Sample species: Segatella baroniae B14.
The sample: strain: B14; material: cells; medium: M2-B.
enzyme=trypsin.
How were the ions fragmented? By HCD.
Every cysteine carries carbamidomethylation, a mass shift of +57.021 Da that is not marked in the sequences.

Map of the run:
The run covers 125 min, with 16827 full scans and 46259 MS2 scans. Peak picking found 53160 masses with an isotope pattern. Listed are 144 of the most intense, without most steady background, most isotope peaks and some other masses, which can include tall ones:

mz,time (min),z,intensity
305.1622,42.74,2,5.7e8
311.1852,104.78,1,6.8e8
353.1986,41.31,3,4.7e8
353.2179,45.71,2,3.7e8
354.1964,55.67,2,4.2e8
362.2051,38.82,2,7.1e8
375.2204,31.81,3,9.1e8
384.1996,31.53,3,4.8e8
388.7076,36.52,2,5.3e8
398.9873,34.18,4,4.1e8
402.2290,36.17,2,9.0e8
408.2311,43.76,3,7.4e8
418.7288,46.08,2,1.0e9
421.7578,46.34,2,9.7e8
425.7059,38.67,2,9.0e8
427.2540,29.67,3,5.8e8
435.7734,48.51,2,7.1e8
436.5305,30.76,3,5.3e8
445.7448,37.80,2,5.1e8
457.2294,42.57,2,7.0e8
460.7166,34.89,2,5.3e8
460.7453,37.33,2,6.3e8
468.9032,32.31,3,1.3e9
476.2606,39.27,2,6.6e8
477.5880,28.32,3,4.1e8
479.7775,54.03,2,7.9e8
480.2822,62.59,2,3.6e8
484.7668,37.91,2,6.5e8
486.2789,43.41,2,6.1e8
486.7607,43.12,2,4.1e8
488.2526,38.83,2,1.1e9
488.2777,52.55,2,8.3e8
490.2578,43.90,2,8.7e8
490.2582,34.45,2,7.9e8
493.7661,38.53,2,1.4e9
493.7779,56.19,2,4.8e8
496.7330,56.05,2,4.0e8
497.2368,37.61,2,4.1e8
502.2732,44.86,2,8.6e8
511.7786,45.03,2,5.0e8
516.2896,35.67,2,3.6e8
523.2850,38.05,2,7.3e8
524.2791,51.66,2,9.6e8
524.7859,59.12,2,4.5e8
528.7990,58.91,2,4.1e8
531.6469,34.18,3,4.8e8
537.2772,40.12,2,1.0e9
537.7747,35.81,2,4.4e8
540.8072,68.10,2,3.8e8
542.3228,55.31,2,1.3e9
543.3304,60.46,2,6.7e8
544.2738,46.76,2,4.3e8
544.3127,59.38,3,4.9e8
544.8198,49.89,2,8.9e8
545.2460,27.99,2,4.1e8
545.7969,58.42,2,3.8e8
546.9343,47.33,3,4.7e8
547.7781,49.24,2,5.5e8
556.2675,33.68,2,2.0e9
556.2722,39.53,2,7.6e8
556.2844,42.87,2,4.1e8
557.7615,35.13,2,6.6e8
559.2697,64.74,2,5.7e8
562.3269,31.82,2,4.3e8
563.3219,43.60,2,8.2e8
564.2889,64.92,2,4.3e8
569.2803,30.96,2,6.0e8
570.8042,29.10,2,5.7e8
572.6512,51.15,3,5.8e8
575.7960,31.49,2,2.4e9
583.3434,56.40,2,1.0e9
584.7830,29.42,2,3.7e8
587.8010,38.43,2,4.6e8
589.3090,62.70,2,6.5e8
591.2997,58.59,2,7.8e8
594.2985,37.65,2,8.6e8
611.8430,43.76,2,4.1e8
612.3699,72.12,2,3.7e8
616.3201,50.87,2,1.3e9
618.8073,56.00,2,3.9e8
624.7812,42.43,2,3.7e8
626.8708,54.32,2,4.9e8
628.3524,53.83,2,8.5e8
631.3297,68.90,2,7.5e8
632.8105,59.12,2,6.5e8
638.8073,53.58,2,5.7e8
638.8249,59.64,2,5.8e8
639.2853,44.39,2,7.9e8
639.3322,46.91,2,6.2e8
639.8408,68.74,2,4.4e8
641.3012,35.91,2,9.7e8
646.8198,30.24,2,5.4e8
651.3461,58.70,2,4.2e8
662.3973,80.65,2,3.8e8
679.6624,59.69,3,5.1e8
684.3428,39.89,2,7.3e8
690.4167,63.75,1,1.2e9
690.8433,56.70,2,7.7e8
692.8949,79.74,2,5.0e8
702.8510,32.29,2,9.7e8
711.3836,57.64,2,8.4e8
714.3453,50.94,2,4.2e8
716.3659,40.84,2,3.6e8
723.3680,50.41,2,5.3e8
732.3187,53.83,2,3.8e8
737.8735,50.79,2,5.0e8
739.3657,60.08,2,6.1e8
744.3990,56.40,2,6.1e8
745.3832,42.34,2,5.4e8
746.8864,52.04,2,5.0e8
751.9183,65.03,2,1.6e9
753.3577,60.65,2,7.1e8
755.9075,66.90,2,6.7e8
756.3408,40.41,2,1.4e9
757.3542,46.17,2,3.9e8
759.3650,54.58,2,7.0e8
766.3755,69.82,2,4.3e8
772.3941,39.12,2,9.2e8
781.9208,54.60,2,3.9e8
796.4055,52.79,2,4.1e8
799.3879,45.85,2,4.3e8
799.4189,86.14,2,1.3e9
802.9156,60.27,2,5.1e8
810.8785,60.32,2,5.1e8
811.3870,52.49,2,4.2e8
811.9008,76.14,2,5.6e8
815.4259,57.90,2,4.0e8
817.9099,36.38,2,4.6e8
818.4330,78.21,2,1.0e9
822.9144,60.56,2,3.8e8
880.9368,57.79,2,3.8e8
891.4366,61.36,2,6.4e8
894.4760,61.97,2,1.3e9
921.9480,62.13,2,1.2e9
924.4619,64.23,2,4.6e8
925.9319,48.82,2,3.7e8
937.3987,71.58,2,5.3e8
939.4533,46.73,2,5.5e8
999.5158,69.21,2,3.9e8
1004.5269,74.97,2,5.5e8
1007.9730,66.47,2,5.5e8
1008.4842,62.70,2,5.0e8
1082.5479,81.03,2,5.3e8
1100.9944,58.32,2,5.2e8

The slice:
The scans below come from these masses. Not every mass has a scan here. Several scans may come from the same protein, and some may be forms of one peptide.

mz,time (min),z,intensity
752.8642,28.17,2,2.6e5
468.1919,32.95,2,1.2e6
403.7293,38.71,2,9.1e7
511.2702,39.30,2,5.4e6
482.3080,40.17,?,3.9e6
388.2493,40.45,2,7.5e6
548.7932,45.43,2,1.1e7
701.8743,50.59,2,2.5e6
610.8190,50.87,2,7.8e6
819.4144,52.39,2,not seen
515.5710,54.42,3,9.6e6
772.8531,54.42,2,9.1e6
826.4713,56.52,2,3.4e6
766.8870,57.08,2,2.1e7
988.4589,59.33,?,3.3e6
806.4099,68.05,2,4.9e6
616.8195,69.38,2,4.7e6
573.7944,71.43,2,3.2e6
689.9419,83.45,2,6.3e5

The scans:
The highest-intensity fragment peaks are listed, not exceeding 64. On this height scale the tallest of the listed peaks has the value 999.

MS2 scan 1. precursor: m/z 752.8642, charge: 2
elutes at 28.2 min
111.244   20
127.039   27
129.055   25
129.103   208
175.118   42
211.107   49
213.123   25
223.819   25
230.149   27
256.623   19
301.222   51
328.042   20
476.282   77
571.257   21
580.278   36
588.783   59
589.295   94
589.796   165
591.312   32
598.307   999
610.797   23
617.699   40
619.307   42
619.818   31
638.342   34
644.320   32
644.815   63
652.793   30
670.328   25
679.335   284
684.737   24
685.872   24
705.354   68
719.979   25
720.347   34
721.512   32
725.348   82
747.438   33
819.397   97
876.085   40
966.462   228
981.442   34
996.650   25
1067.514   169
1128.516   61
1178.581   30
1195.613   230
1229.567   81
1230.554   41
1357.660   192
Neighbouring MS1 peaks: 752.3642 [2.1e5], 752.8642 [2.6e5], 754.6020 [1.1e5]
Candidate peptides: no confident match

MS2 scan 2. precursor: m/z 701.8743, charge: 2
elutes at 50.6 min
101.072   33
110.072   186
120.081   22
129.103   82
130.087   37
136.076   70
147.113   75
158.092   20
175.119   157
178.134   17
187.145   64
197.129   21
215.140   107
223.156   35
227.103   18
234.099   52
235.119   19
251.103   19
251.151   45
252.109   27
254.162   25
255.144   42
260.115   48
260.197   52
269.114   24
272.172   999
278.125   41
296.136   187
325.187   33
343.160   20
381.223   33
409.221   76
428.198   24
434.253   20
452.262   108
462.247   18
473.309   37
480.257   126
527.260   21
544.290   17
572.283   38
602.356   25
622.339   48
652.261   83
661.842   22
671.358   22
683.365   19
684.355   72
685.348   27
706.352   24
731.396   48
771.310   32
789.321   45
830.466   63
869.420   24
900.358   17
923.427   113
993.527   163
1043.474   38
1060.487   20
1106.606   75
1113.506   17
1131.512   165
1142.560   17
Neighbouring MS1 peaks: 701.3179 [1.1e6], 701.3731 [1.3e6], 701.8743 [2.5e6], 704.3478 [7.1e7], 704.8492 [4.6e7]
Candidate peptides:
1) GTHLYVEEGGVLK picked at isotope +1 | secure, 99%
Source protein: Galacturan 1,4-alpha-galacturonidase (PBR_0315, D8E089, Segatella baroniae)
Matched peaks:
b3 296.136
Imm-H 110.072
y9 993.527
y1-H2O 129.103
b4 409.221
y1 147.113
y10 1106.606
Imm-Y 136.076
y8 830.466
y2 260.197
y7 731.396
y11++ 622.339
b3-H2O 278.125
b5 572.283
b10 1043.474
y1-NH3 130.087
y5 473.309
a4 381.223
y6 602.356
b6 671.358
internal EGGV 343.160
a5 544.290
b11 1142.560

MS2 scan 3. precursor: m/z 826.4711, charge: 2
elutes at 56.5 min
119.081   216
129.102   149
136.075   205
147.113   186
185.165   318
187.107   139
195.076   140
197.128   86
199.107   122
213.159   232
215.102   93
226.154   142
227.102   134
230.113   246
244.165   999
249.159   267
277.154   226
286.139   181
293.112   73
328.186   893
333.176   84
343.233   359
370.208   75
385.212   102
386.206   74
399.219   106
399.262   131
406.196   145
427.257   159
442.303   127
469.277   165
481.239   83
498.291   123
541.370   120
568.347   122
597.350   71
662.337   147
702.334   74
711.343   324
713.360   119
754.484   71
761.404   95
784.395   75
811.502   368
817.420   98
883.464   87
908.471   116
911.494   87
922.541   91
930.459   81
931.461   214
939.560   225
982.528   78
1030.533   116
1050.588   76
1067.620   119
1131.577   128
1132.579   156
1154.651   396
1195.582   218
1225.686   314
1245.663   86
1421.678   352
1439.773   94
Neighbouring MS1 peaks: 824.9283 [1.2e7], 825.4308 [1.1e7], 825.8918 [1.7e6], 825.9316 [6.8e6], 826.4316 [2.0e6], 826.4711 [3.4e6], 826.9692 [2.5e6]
Candidate peptides:
1) VIDVASQQGGGVVVVPK | secure, 99%
Source protein: Galacturan 1,4-alpha-galacturonidase (PBR_0315, D8E089, Segatella baroniae)
Matched peaks:
y2 244.165
b3 328.186
y12 1154.651
y9 811.502
y3 343.233
a2 185.165
y13 1225.686
b2 213.159
y10 939.560
y1 147.113
internal DVA 286.139
b4 427.257
y1-H2O 129.102
y2-H2O 226.154
internal DV-CO 187.107
a4 399.262
y4 442.303
b5 498.291
y5 541.370
y11 1067.620
y15 1439.773
internal DV 215.102
y10-NH3 922.541
internal VP 197.128
y11-NH3 1050.588
internal VASQ 386.206
y8 754.484

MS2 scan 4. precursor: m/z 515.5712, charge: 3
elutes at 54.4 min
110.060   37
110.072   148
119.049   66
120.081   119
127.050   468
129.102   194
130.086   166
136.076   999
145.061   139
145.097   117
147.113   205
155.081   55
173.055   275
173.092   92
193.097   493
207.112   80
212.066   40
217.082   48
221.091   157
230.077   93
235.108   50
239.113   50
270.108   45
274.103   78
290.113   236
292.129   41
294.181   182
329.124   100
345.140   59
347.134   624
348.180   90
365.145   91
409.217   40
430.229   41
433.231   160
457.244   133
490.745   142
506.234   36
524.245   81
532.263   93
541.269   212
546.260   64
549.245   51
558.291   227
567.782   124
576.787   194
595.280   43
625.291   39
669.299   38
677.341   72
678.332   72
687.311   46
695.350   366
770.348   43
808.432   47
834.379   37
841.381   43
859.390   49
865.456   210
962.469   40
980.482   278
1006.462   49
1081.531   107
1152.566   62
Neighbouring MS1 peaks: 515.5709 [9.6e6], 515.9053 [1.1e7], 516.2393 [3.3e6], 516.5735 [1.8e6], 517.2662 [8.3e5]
Candidate peptides:
1) GDGYATDGIHTYFK | secure, 99%
Source protein: Hydrolase of alpha-beta family (PBR_0987, D8DXD9, Segatella baroniae)
Matched peaks:
Imm-Y 136.076
internal GY-CO 193.097
y5 695.350
y8 980.482
b2 173.055
y4 558.291
y9++ 541.269
y7 865.456
y1 147.113
y10++ 576.787
y1-H2O 129.102
y2 294.181
y1-NH3 130.086
y7++ 433.231
internal GY 221.091
Imm-H 110.072
y8++ 490.745
a2 145.061
y3 457.244
y10-H2O++ 567.782
Imm-F 120.081
internal AT-CO 145.097
y9 1081.531
y9-H2O++ 532.263
b3 230.077
internal AT 173.092
y5++ 348.180
internal YA-CO 207.112
internal TDG 274.103
y5-H2O 677.341
y10 1152.566
internal ATDG 345.140
internal AT-H2O 155.081
internal HTYF 549.245
internal HT 239.113
internal YA 235.108
internal TD 217.082
y6 808.432
internal GYA 292.129
internal GIHT 409.217
y8-H2O 962.469
b3-H2O 212.066

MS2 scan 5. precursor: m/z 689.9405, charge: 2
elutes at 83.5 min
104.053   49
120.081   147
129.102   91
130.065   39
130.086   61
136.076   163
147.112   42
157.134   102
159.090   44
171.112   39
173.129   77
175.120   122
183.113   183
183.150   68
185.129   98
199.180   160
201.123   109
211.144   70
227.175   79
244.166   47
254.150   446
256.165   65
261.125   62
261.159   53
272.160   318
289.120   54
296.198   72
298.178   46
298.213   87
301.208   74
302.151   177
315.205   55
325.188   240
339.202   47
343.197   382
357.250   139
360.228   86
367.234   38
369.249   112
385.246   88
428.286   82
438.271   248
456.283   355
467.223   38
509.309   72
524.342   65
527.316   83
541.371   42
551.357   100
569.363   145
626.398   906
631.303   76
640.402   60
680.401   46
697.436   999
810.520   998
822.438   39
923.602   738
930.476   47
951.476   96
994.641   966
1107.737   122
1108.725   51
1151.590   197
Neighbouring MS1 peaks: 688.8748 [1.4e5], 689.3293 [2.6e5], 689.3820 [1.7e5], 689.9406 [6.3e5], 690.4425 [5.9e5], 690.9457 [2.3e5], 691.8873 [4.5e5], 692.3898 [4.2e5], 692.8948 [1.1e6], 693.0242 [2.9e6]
Candidate peptides:
1) ISAIALLAPAAVLR | secure, 99%
Source protein: Hydrolase of alpha-beta family (PBR_0987, D8DXD9, Segatella baroniae)
Matched peaks:
y7 697.436
y8 810.520
y10 994.641
y6 626.398
y9 923.602
b3-H2O 254.150
internal SAIA 343.197
b5 456.283
b3 272.160
b5-H2O 438.271
b2-H2O 183.113
b6 569.363
a4 357.250
y11 1107.737
y1 175.120
internal AIAL 369.249
b2 201.123
internal AI-CO 157.134
b6-H2O 551.357
internal AI 185.129
b4 385.246
internal IAL 298.213
a5 428.286
a2 173.129
internal AIA 256.165
a3 244.166
internal PAAV 339.202
a6 541.371
internal AV 171.112
b4-H2O 367.234
Looks chimeric with: IISIEELIEYR, charge 2, m/z 689.38; its peaks: b2 227.175, y3 467.223, y6 822.438, y7 951.476, y9 1151.590

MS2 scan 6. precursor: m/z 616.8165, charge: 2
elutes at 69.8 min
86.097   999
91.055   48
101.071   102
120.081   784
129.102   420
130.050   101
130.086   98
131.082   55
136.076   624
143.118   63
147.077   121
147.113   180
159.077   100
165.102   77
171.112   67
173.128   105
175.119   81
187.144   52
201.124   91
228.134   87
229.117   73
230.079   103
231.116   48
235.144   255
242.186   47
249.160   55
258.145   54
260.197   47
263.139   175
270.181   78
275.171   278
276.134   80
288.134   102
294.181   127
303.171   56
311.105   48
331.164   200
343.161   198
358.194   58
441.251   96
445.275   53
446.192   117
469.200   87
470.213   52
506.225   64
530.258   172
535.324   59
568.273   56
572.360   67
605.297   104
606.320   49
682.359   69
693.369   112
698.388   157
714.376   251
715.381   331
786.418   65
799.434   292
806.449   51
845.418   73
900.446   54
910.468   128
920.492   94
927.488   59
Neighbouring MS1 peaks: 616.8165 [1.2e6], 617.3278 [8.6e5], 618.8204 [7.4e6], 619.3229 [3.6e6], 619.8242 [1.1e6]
Candidate peptides:
1) GTFQTGSLFFK | secure, 99%
Source protein: Galacturan 1,4-alpha-galacturonidase (PBR_0315, D8E089, Segatella baroniae)
Matched peaks:
Imm-L/I 86.097
Imm-F 120.081
y1-H2O 129.102
y7 799.434
y1 147.113
y6 698.388
y8-NH3 910.468
y2 294.181
b3-H2O 288.134
Imm-Q 101.071
b2 159.077
y1-NH3 130.086
y3 441.251
y8 927.488
a2 131.082
internal GSL 258.145

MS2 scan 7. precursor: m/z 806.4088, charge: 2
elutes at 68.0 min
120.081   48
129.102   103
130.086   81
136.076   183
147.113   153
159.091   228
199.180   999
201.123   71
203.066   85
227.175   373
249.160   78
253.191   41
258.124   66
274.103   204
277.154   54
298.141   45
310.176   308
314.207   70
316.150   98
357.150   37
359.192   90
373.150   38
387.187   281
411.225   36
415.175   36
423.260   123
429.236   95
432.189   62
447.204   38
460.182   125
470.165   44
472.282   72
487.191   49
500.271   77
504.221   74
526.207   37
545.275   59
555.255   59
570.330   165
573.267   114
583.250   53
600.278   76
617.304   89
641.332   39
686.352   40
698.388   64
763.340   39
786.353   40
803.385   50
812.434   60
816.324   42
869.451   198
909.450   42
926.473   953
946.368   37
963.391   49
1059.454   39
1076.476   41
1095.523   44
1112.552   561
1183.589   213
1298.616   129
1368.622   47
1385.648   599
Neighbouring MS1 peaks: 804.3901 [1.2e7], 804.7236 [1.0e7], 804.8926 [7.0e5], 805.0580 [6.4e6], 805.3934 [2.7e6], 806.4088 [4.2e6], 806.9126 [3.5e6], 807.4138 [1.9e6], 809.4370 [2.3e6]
Candidate peptides:
1) IISDAWGGNQFIYK | secure, 99%
Source protein: Hydrolase of alpha-beta family (PBR_0987, D8DXD9, Segatella baroniae)
Matched peaks:
a2 199.180
y8 926.473
y12 1385.648
y9 1112.552
b2 227.175
y2 310.176
internal ISDA 387.187
Imm-W 159.091
y10 1183.589
internal SDA 274.103
y7 869.451
Imm-Y 136.076
y4 570.330
y1 147.113
y11 1298.616
internal SDAW 460.182
y3 423.260
y1-H2O 129.102
internal ISD 316.150
b4 429.236
internal SD 203.066
y1-NH3 130.086
internal IY-CO 249.160
b5 500.271
internal IS 201.123
b3 314.207
internal AW 258.124
y5 698.388
y6 812.434
internal IY 277.154
Imm-F 120.081
y12-NH3 1368.622
internal ISD-H2O 298.141
y9-NH3 1095.523
y8-NH3 909.450
b6 686.352
internal DAW 373.150
internal GGNQ 357.150
internal WGGN 415.175
b4-H2O 411.225

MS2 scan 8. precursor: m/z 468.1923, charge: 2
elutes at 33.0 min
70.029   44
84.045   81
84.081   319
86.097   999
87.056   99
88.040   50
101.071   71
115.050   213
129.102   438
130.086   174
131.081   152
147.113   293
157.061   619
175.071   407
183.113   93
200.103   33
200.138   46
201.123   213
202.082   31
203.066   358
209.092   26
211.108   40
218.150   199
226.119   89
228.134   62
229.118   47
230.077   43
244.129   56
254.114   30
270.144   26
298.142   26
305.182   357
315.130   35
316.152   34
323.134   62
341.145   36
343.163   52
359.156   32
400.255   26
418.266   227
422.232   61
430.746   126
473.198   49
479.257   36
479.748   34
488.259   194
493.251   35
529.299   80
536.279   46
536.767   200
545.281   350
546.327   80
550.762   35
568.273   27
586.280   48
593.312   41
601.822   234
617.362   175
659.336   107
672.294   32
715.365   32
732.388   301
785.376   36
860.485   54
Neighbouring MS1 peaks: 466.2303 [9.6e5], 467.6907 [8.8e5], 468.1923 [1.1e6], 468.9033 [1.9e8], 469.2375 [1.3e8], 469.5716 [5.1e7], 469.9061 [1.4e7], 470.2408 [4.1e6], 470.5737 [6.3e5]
Candidate peptides: unassigned
A peptide near this m/z would explain some peaks: SDLNDKDAQLSAK, charge 3, m/z 468.90; its peaks: y1 147.113, b2 203.066, y2 218.150, y3 305.182, b3 316.152, y4 418.266, y5 546.327, y6 617.362, y7 732.388, y8 860.485

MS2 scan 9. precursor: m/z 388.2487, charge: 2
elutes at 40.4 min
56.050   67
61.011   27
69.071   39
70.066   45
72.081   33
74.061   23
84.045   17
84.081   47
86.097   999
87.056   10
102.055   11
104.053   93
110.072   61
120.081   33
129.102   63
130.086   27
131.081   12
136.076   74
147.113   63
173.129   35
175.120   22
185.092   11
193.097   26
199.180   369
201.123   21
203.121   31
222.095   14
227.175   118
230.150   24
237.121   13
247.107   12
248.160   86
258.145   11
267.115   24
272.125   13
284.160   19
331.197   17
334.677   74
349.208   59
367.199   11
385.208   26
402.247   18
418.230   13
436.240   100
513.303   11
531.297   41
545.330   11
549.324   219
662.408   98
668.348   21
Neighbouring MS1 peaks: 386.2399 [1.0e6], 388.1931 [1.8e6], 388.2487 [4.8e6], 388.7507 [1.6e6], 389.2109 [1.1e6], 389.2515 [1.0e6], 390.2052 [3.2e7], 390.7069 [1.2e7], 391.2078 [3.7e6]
Candidate peptides:
1) ILLSTTK | secure, 99%
Source protein: Hydrolase of alpha-beta family (PBR_0987, D8DXD9, Segatella baroniae)
Matched peaks:
Imm-L/I 86.097
a2 199.180
y5 549.324
b2 227.175
y4 436.240
y6 662.408
y2 248.160
y1 147.113
y1-H2O 129.102
y3 349.208
Imm-K-NH3 84.081
internal LS-CO 173.129
y1-NH3 130.086
y2-H2O 230.150
Imm-T 74.061
internal LS 201.123
y3-H2O 331.197
y4-H2O 418.230

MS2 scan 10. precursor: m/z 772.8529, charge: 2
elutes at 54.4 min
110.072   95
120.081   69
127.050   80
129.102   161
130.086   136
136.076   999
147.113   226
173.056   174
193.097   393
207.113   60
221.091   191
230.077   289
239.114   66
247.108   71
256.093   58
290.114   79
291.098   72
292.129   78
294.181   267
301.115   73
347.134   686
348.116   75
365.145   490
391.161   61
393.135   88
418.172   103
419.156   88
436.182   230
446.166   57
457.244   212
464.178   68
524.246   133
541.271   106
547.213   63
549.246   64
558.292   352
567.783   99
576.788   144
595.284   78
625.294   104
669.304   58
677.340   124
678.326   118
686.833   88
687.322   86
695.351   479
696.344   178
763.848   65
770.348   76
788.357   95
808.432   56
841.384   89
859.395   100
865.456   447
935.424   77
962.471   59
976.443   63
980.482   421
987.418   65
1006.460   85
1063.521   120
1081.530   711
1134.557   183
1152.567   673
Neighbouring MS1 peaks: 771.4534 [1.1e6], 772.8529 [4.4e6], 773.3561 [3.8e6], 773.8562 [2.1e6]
The same neutral mass as scan 4, at another charge and at about the same time. The peaks in common include that scan's y5, y6, y7, y8, y9, y9++, y10 and y10++.
Candidate peptides:
1) GDGYATDGIHTYFK | secure, 99%
Source protein: Hydrolase of alpha-beta family (PBR_0987, D8DXD9, Segatella baroniae)
Matched peaks:
Imm-Y 136.076
y9 1081.530
y10 1152.567
y5 695.351
y7 865.456
y8 980.482
internal GY-CO 193.097
y4 558.292
b3 230.077
y2 294.181
a5 436.182
y1 147.113
y3 457.244
internal GY 221.091
y10-H2O 1134.557
b2 173.056
y1-H2O 129.102
y10++ 576.788
y1-NH3 130.086
y5-H2O 677.340
y9-H2O 1063.521
y5-NH3 678.326
y9++ 541.271
y10-H2O++ 567.783
Imm-H 110.072
y12++ 686.833
internal GYA 292.129
Imm-F 120.081
b5 464.178
internal HT 239.114
parent-H2O++ 763.848
b10 987.418
internal HTYF 549.246
b6-H2O 547.213
y8-H2O 962.471
b5-H2O 446.166
y6 808.432

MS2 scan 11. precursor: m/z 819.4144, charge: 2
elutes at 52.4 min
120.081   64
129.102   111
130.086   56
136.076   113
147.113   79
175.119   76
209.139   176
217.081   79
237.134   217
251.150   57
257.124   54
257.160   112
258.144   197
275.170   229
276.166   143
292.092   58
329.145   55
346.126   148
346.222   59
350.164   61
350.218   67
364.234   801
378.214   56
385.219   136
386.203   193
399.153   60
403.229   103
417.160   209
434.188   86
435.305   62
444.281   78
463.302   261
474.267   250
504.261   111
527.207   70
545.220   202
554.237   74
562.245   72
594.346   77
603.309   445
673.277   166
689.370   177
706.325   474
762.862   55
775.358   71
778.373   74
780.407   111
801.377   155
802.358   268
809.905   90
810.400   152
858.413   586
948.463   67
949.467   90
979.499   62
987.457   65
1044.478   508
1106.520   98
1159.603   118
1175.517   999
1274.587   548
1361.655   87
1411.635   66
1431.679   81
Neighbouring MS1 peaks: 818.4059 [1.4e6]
Candidate peptides:
1) FASYELVPNDVQQK | uncertain, 40%
2) GSDRIENFAIQETR picked at isotope +2 | outside chance, 20%
3) GSDRIENFAIQ[Deamidated]ETR picked at isotope +1 | outside chance, 5%
Source protein: Elongation factor G (fus, D8DYN8, Segatella baroniae), if the peptide is right
Matched peaks for the leading candidate:
y2 275.170
y2-NH3 258.144
y3-NH3 386.203
b7 810.400
y3-H2O 385.219
Imm-Y 136.076
y2-H2O 257.160
y1-H2O 129.102
y3 403.229
y1 147.113
Imm-F 120.081
y1-NH3 130.086

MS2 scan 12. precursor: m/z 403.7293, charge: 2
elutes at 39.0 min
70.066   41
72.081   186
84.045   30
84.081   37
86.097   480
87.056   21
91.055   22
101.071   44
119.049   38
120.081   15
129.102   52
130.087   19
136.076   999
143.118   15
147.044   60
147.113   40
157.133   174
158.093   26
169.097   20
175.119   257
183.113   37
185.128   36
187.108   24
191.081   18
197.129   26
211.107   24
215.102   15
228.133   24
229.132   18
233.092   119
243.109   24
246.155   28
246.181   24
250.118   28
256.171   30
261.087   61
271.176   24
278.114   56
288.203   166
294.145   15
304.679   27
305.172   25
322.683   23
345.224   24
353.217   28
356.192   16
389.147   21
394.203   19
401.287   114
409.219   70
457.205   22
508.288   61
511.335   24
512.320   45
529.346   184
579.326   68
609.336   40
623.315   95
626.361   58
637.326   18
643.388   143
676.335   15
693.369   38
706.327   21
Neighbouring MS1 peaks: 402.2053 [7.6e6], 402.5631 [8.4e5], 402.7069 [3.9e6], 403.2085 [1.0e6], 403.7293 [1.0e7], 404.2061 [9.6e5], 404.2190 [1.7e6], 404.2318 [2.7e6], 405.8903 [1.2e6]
Candidate peptides:
1) LGANYIR | uncertain, 45%
Source protein: Hydrolase of alpha-beta family (PBR_0987, D8DXD9, Segatella baroniae), if the peptide is right
Matched peaks:
Imm-Y 136.076
Imm-L/I 86.097
y1 175.119
y2 288.203
internal NY 278.114
y6 693.369
internal NY-CO 250.118
y1-NH3 158.093
y2-NH3 271.176
internal GAN 243.109
Imm-N 87.056
b4 356.192
y6-NH3 676.335
a2 143.118

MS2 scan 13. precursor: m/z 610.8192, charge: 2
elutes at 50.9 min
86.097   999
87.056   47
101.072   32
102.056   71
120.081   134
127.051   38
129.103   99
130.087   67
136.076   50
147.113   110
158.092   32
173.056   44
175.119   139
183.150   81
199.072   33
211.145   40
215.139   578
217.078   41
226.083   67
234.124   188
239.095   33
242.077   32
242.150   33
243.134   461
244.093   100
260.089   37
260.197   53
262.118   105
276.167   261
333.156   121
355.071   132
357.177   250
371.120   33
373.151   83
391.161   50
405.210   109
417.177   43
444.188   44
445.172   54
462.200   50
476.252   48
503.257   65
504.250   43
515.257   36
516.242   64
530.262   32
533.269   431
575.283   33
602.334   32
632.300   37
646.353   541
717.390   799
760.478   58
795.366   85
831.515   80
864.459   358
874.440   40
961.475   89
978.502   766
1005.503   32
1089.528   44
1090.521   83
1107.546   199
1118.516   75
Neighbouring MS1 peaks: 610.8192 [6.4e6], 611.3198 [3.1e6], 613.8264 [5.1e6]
Candidate peptides:
1) IENFAIQETR | secure, 99%
Source protein: Galacturan 1,4-alpha-galacturonidase (PBR_0315, D8E089, Segatella baroniae)
Matched peaks:
Imm-L/I 86.097
y6 717.390
y8 978.502
a2 215.139
y5 646.353
b2 243.134
y4 533.269
y7 864.459
y2 276.167
b3 357.177
y9 1107.546
internal NF-CO 234.124
y1 175.119
Imm-F 120.081
internal NFA 333.156
y3 405.210
internal NF 262.118
internal EN 244.093
y8-NH3 961.475
y9-NH3 1090.521
internal ENF-H2O 373.151
Imm-E 102.056
internal EN-H2O 226.083
y4-NH3 516.242
internal ENF 391.161
internal ENFA 462.200
a4 476.252
Imm-N 87.056
y9-H2O 1089.528
b4 504.250
y4-H2O 515.257
b5 575.283
internal IQ 242.150
Imm-Q 101.072
y1-NH3 158.092

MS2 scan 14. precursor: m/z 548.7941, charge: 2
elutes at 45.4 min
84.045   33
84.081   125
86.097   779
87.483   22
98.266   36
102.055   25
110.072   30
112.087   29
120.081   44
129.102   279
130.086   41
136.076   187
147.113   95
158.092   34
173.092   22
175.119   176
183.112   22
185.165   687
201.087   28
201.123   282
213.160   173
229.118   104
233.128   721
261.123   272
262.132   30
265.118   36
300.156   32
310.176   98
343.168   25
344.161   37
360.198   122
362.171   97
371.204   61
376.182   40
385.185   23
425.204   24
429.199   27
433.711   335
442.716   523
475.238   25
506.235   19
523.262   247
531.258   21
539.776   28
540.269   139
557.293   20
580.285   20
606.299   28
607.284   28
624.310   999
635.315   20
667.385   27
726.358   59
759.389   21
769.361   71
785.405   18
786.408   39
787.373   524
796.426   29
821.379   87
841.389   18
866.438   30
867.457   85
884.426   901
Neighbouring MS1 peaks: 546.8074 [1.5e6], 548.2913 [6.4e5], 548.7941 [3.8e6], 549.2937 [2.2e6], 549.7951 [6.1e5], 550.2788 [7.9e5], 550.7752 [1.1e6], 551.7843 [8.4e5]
Candidate peptides:
1) IVPYTYGQR | secure, 98%
Source protein: Hydrolase of alpha-beta family (PBR_0987, D8DXD9, Segatella baroniae)
Matched peaks:
y5 624.310
y7 884.426
Imm-L/I 86.097
internal PY-CO 233.128
a2 185.165
y6 787.373
y7++ 442.716
y7-H2O++ 433.711
internal PY 261.123
y4 523.262
Imm-Y 136.076
y1 175.119
b2 213.160
y3 360.198
internal PYT 362.171
y6-H2O 769.361
internal PYT-H2O 344.161
internal YT 265.118
y1-NH3 158.092
Imm-Q-NH3 84.045
y4++ 262.132
Imm-R-NH3 112.087
y5-H2O 606.299
y5-NH3 607.284
y3-NH3 343.168
y6-H2O++ 385.185
y4-NH3 506.235
Looks chimeric with: DLAEIKDYK, charge 2, m/z 547.79; its peaks: y1 147.113, b2 229.118, b3 300.156, y2 310.176, y3 425.204, b4 429.199, b7 785.405

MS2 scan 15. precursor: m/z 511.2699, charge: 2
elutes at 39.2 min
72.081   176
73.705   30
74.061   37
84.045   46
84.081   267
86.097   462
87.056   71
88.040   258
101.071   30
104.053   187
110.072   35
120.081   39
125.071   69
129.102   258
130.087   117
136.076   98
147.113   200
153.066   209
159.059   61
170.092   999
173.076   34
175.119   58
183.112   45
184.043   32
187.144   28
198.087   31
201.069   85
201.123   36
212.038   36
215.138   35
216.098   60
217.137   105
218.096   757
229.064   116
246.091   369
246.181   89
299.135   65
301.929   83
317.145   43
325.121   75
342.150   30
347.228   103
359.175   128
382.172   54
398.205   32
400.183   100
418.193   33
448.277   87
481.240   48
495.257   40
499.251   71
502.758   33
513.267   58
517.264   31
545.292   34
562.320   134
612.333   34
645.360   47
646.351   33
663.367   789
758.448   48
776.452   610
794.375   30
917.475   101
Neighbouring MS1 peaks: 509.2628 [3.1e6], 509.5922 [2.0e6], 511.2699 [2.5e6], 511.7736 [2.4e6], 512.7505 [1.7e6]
Candidate peptides:
1) NMITNTTVK | secure, 99%
Source protein: Galacturan 1,4-alpha-galacturonidase (PBR_0315, D8E089, Segatella baroniae)
Matched peaks:
y6 663.367
a2 218.096
y7 776.452
Imm-L/I 86.097
b2 246.091
Imm-K-NH3 84.081
y1-H2O 129.102
y1 147.113
Imm-M 104.053
Imm-V 72.081
y5 562.320
b3 359.175
y1-NH3 130.087
b2-NH3 229.064
y3 347.228
y2 246.181
y4 448.277
a1 87.056
internal TNT-H2O 299.135
internal TN 216.098
y7-H2O 758.448
y6-H2O 645.360
internal TV-H2O 183.112
internal TNT 317.145
Imm-T 74.061
internal TV 201.123
internal IT 215.138
y5-NH3 545.292
internal TNTT 418.193
parent-NH3++ 502.758
internal TN-H2O 198.087
b3-NH3 342.150
internal IT-CO 187.144

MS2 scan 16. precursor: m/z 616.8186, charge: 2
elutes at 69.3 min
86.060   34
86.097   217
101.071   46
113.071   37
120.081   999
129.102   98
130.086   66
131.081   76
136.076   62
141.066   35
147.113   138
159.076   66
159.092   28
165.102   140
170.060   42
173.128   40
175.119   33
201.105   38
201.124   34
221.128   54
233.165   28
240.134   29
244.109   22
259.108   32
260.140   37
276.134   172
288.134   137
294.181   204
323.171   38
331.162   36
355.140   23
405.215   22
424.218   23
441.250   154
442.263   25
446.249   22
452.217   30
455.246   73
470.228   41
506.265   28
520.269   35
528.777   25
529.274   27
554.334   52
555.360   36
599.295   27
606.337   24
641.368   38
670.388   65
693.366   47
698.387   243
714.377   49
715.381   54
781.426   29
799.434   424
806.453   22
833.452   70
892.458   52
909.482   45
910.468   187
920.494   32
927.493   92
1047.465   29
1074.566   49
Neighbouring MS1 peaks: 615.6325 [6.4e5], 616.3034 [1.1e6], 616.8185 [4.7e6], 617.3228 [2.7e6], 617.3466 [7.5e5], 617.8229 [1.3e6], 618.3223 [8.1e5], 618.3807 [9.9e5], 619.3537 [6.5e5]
Same precursor as scan 6 and at about the same time. Recurring here: scan 6's b2, y1, y2, y3, y6, y7 and y8.
Candidate peptides:
1) GTFQTGSLFFK | secure, 99%
Source protein: Galacturan 1,4-alpha-galacturonidase (PBR_0315, D8E089, Segatella baroniae)
Matched peaks:
Imm-F 120.081
y7 799.434
y6 698.387
Imm-L/I 86.097
y2 294.181
y8-NH3 910.468
internal FQ 276.134
y3 441.250
y1 147.113
b3-H2O 288.134
y1-H2O 129.102
y8 927.493
a2 131.081
y8-H2O++ 455.246
y1-NH3 130.086
b2 159.076
y4 554.334
y9 1074.566
Imm-Q 101.071
y8-H2O 909.482
y5 641.368
b2-H2O 141.066
y7-H2O 781.426
y9-NH3++ 529.274
y9-H2O++ 528.777
internal GSLF 405.215
Looks chimeric with: SILNISGQFVR, charge 2, m/z 617.35; its peaks: y1 175.119, b2 201.124, y5 606.337, y6 693.366, y7 806.453, y8 920.494

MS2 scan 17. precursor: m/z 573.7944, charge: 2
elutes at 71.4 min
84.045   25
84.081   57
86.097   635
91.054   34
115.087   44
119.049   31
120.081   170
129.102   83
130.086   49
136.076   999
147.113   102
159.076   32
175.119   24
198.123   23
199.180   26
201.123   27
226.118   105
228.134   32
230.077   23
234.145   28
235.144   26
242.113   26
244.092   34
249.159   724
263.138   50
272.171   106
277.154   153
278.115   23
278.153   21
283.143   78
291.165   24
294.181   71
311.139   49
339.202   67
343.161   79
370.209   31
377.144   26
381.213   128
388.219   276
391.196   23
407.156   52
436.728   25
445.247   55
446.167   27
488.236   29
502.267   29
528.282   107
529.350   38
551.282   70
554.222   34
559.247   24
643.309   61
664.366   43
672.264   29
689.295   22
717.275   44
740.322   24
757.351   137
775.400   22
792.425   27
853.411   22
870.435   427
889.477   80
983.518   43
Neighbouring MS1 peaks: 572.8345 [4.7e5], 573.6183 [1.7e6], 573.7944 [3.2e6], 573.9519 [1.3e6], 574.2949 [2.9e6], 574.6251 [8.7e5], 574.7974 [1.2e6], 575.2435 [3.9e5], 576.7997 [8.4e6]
Candidate peptides:
1) YILNDFSFK | secure, 99%
Source protein: Galacturan 1,4-alpha-galacturonidase (PBR_0315, D8E089, Segatella baroniae)
Matched peaks:
Imm-Y 136.076
a2 249.159
Imm-L/I 86.097
y7 870.435
Imm-F 120.081
b2 277.154
y6 757.351
y3 381.213
y4 528.282
y1 147.113
y1-H2O 129.102
internal LND 343.161
y2 294.181
y5 643.309
Imm-K-NH3 84.081
y1-NH3 130.086
y8 983.518
internal LN 228.134
internal NDF 377.144
y6-NH3 740.322
internal ND 230.077
b7 853.411
Looks chimeric with: FYENYLPQLYPGSK, charge 3, m/z 573.62; its peaks: y2 234.145, y3 291.165, b2 311.139, y4 388.219, y5 551.282, b4 554.222, y6 664.366, y7 792.425, y8 889.477

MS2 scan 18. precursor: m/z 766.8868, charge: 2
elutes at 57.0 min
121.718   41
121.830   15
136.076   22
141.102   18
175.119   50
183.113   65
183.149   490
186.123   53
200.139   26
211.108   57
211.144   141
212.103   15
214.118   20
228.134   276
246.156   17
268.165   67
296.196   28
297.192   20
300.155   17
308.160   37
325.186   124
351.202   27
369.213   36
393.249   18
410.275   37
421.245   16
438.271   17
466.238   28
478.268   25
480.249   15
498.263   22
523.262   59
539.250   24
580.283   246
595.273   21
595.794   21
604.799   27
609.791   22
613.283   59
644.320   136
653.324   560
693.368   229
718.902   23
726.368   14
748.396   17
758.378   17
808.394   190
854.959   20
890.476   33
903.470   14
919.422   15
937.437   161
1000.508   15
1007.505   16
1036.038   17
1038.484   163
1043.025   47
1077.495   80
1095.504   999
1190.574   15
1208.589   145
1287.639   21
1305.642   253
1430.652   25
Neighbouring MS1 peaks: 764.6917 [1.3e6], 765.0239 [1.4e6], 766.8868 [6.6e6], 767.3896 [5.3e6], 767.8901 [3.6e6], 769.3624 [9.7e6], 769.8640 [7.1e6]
Candidate peptides:
1) LNPIGTEDLGGGYAR | secure, 99%
Source protein: Hydrolase of alpha-beta family (PBR_0987, D8DXD9, Segatella baroniae)
Matched peaks:
y11 1095.504
y13++ 653.324
internal PI-CO 183.149
b2 228.134
y13 1305.642
y6 580.283
y7 693.368
y8 808.394
y10 1038.484
y9 937.437
y12 1208.589
internal PI 211.144
y13-H2O++ 644.320
b3 325.186
y11-H2O 1077.495
internal PIG 268.165
internal PIGTED 613.283
y5 523.262
b2-NH3 211.108
y1 175.119
b3-NH3 308.160
a4 410.275
internal PIGT 369.213
y4 466.238
y12++ 604.799
a2 200.139
b5-NH3 478.268
y11-H2O++ 539.250
Imm-Y 136.076
y12-H2O++ 595.794
a3 297.192
y2 246.156
parent-NH3++ 758.378
b4 438.271
b4-NH3 421.245
y12-H2O 1190.574
y9-H2O 919.422
internal NP 212.103

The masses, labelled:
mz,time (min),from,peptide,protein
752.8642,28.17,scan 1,not assigned,-
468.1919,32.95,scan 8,not assigned,-
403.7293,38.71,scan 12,LGANYIR (only a guess),"Hydrolase of alpha-beta family (D8DXD9), if the peptide is right"
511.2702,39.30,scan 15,NMITNTTVK,"Galacturan 1,4-alpha-galacturonidase (D8E089)"
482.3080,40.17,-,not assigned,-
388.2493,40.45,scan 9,ILLSTTK,Hydrolase of alpha-beta family (D8DXD9)
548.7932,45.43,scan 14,IVPYTYGQR,Hydrolase of alpha-beta family (D8DXD9)
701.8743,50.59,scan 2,GTHLYVEEGGVLK picked at isotope +1,"Galacturan 1,4-alpha-galacturonidase (D8E089)"
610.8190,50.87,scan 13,IENFAIQETR,"Galacturan 1,4-alpha-galacturonidase (D8E089)"
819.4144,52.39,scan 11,FASYELVPNDVQQK (only a guess),"fus, if the peptide is right"
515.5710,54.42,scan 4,GDGYATDGIHTYFK,Hydrolase of alpha-beta family (D8DXD9)
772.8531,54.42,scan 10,GDGYATDGIHTYFK,Hydrolase of alpha-beta family (D8DXD9)
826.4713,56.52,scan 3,VIDVASQQGGGVVVVPK,"Galacturan 1,4-alpha-galacturonidase (D8E089)"
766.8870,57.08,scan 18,LNPIGTEDLGGGYAR,Hydrolase of alpha-beta family (D8DXD9)
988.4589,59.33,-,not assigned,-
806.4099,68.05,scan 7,IISDAWGGNQFIYK,Hydrolase of alpha-beta family (D8DXD9)
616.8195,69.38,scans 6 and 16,GTFQTGSLFFK,"Galacturan 1,4-alpha-galacturonidase (D8E089)"
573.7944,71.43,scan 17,YILNDFSFK,"Galacturan 1,4-alpha-galacturonidase (D8E089)"
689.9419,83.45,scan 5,ISAIALLAPAAVLR,Hydrolase of alpha-beta family (D8DXD9)

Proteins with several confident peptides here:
- Scans 2, 3, 6, 13, 15, 16 and 17: 6 peptides of Galacturan 1,4-alpha-galacturonidase (PBR_0315, D8E089, Segatella baroniae). These scans cover residues 77-104, 106-118, 123-132, 404-412 and 426-434 of its 444 residues.
- Scans 4, 5, 7, 9, 10, 14 and 18: 6 peptides of Hydrolase of alpha-beta family (PBR_0987, D8DXD9, Segatella baroniae). These scans cover residues 131-144, 208-216, 254-260, 276-290 and 301-328 of its 335 residues. Scan 12 may belong here too.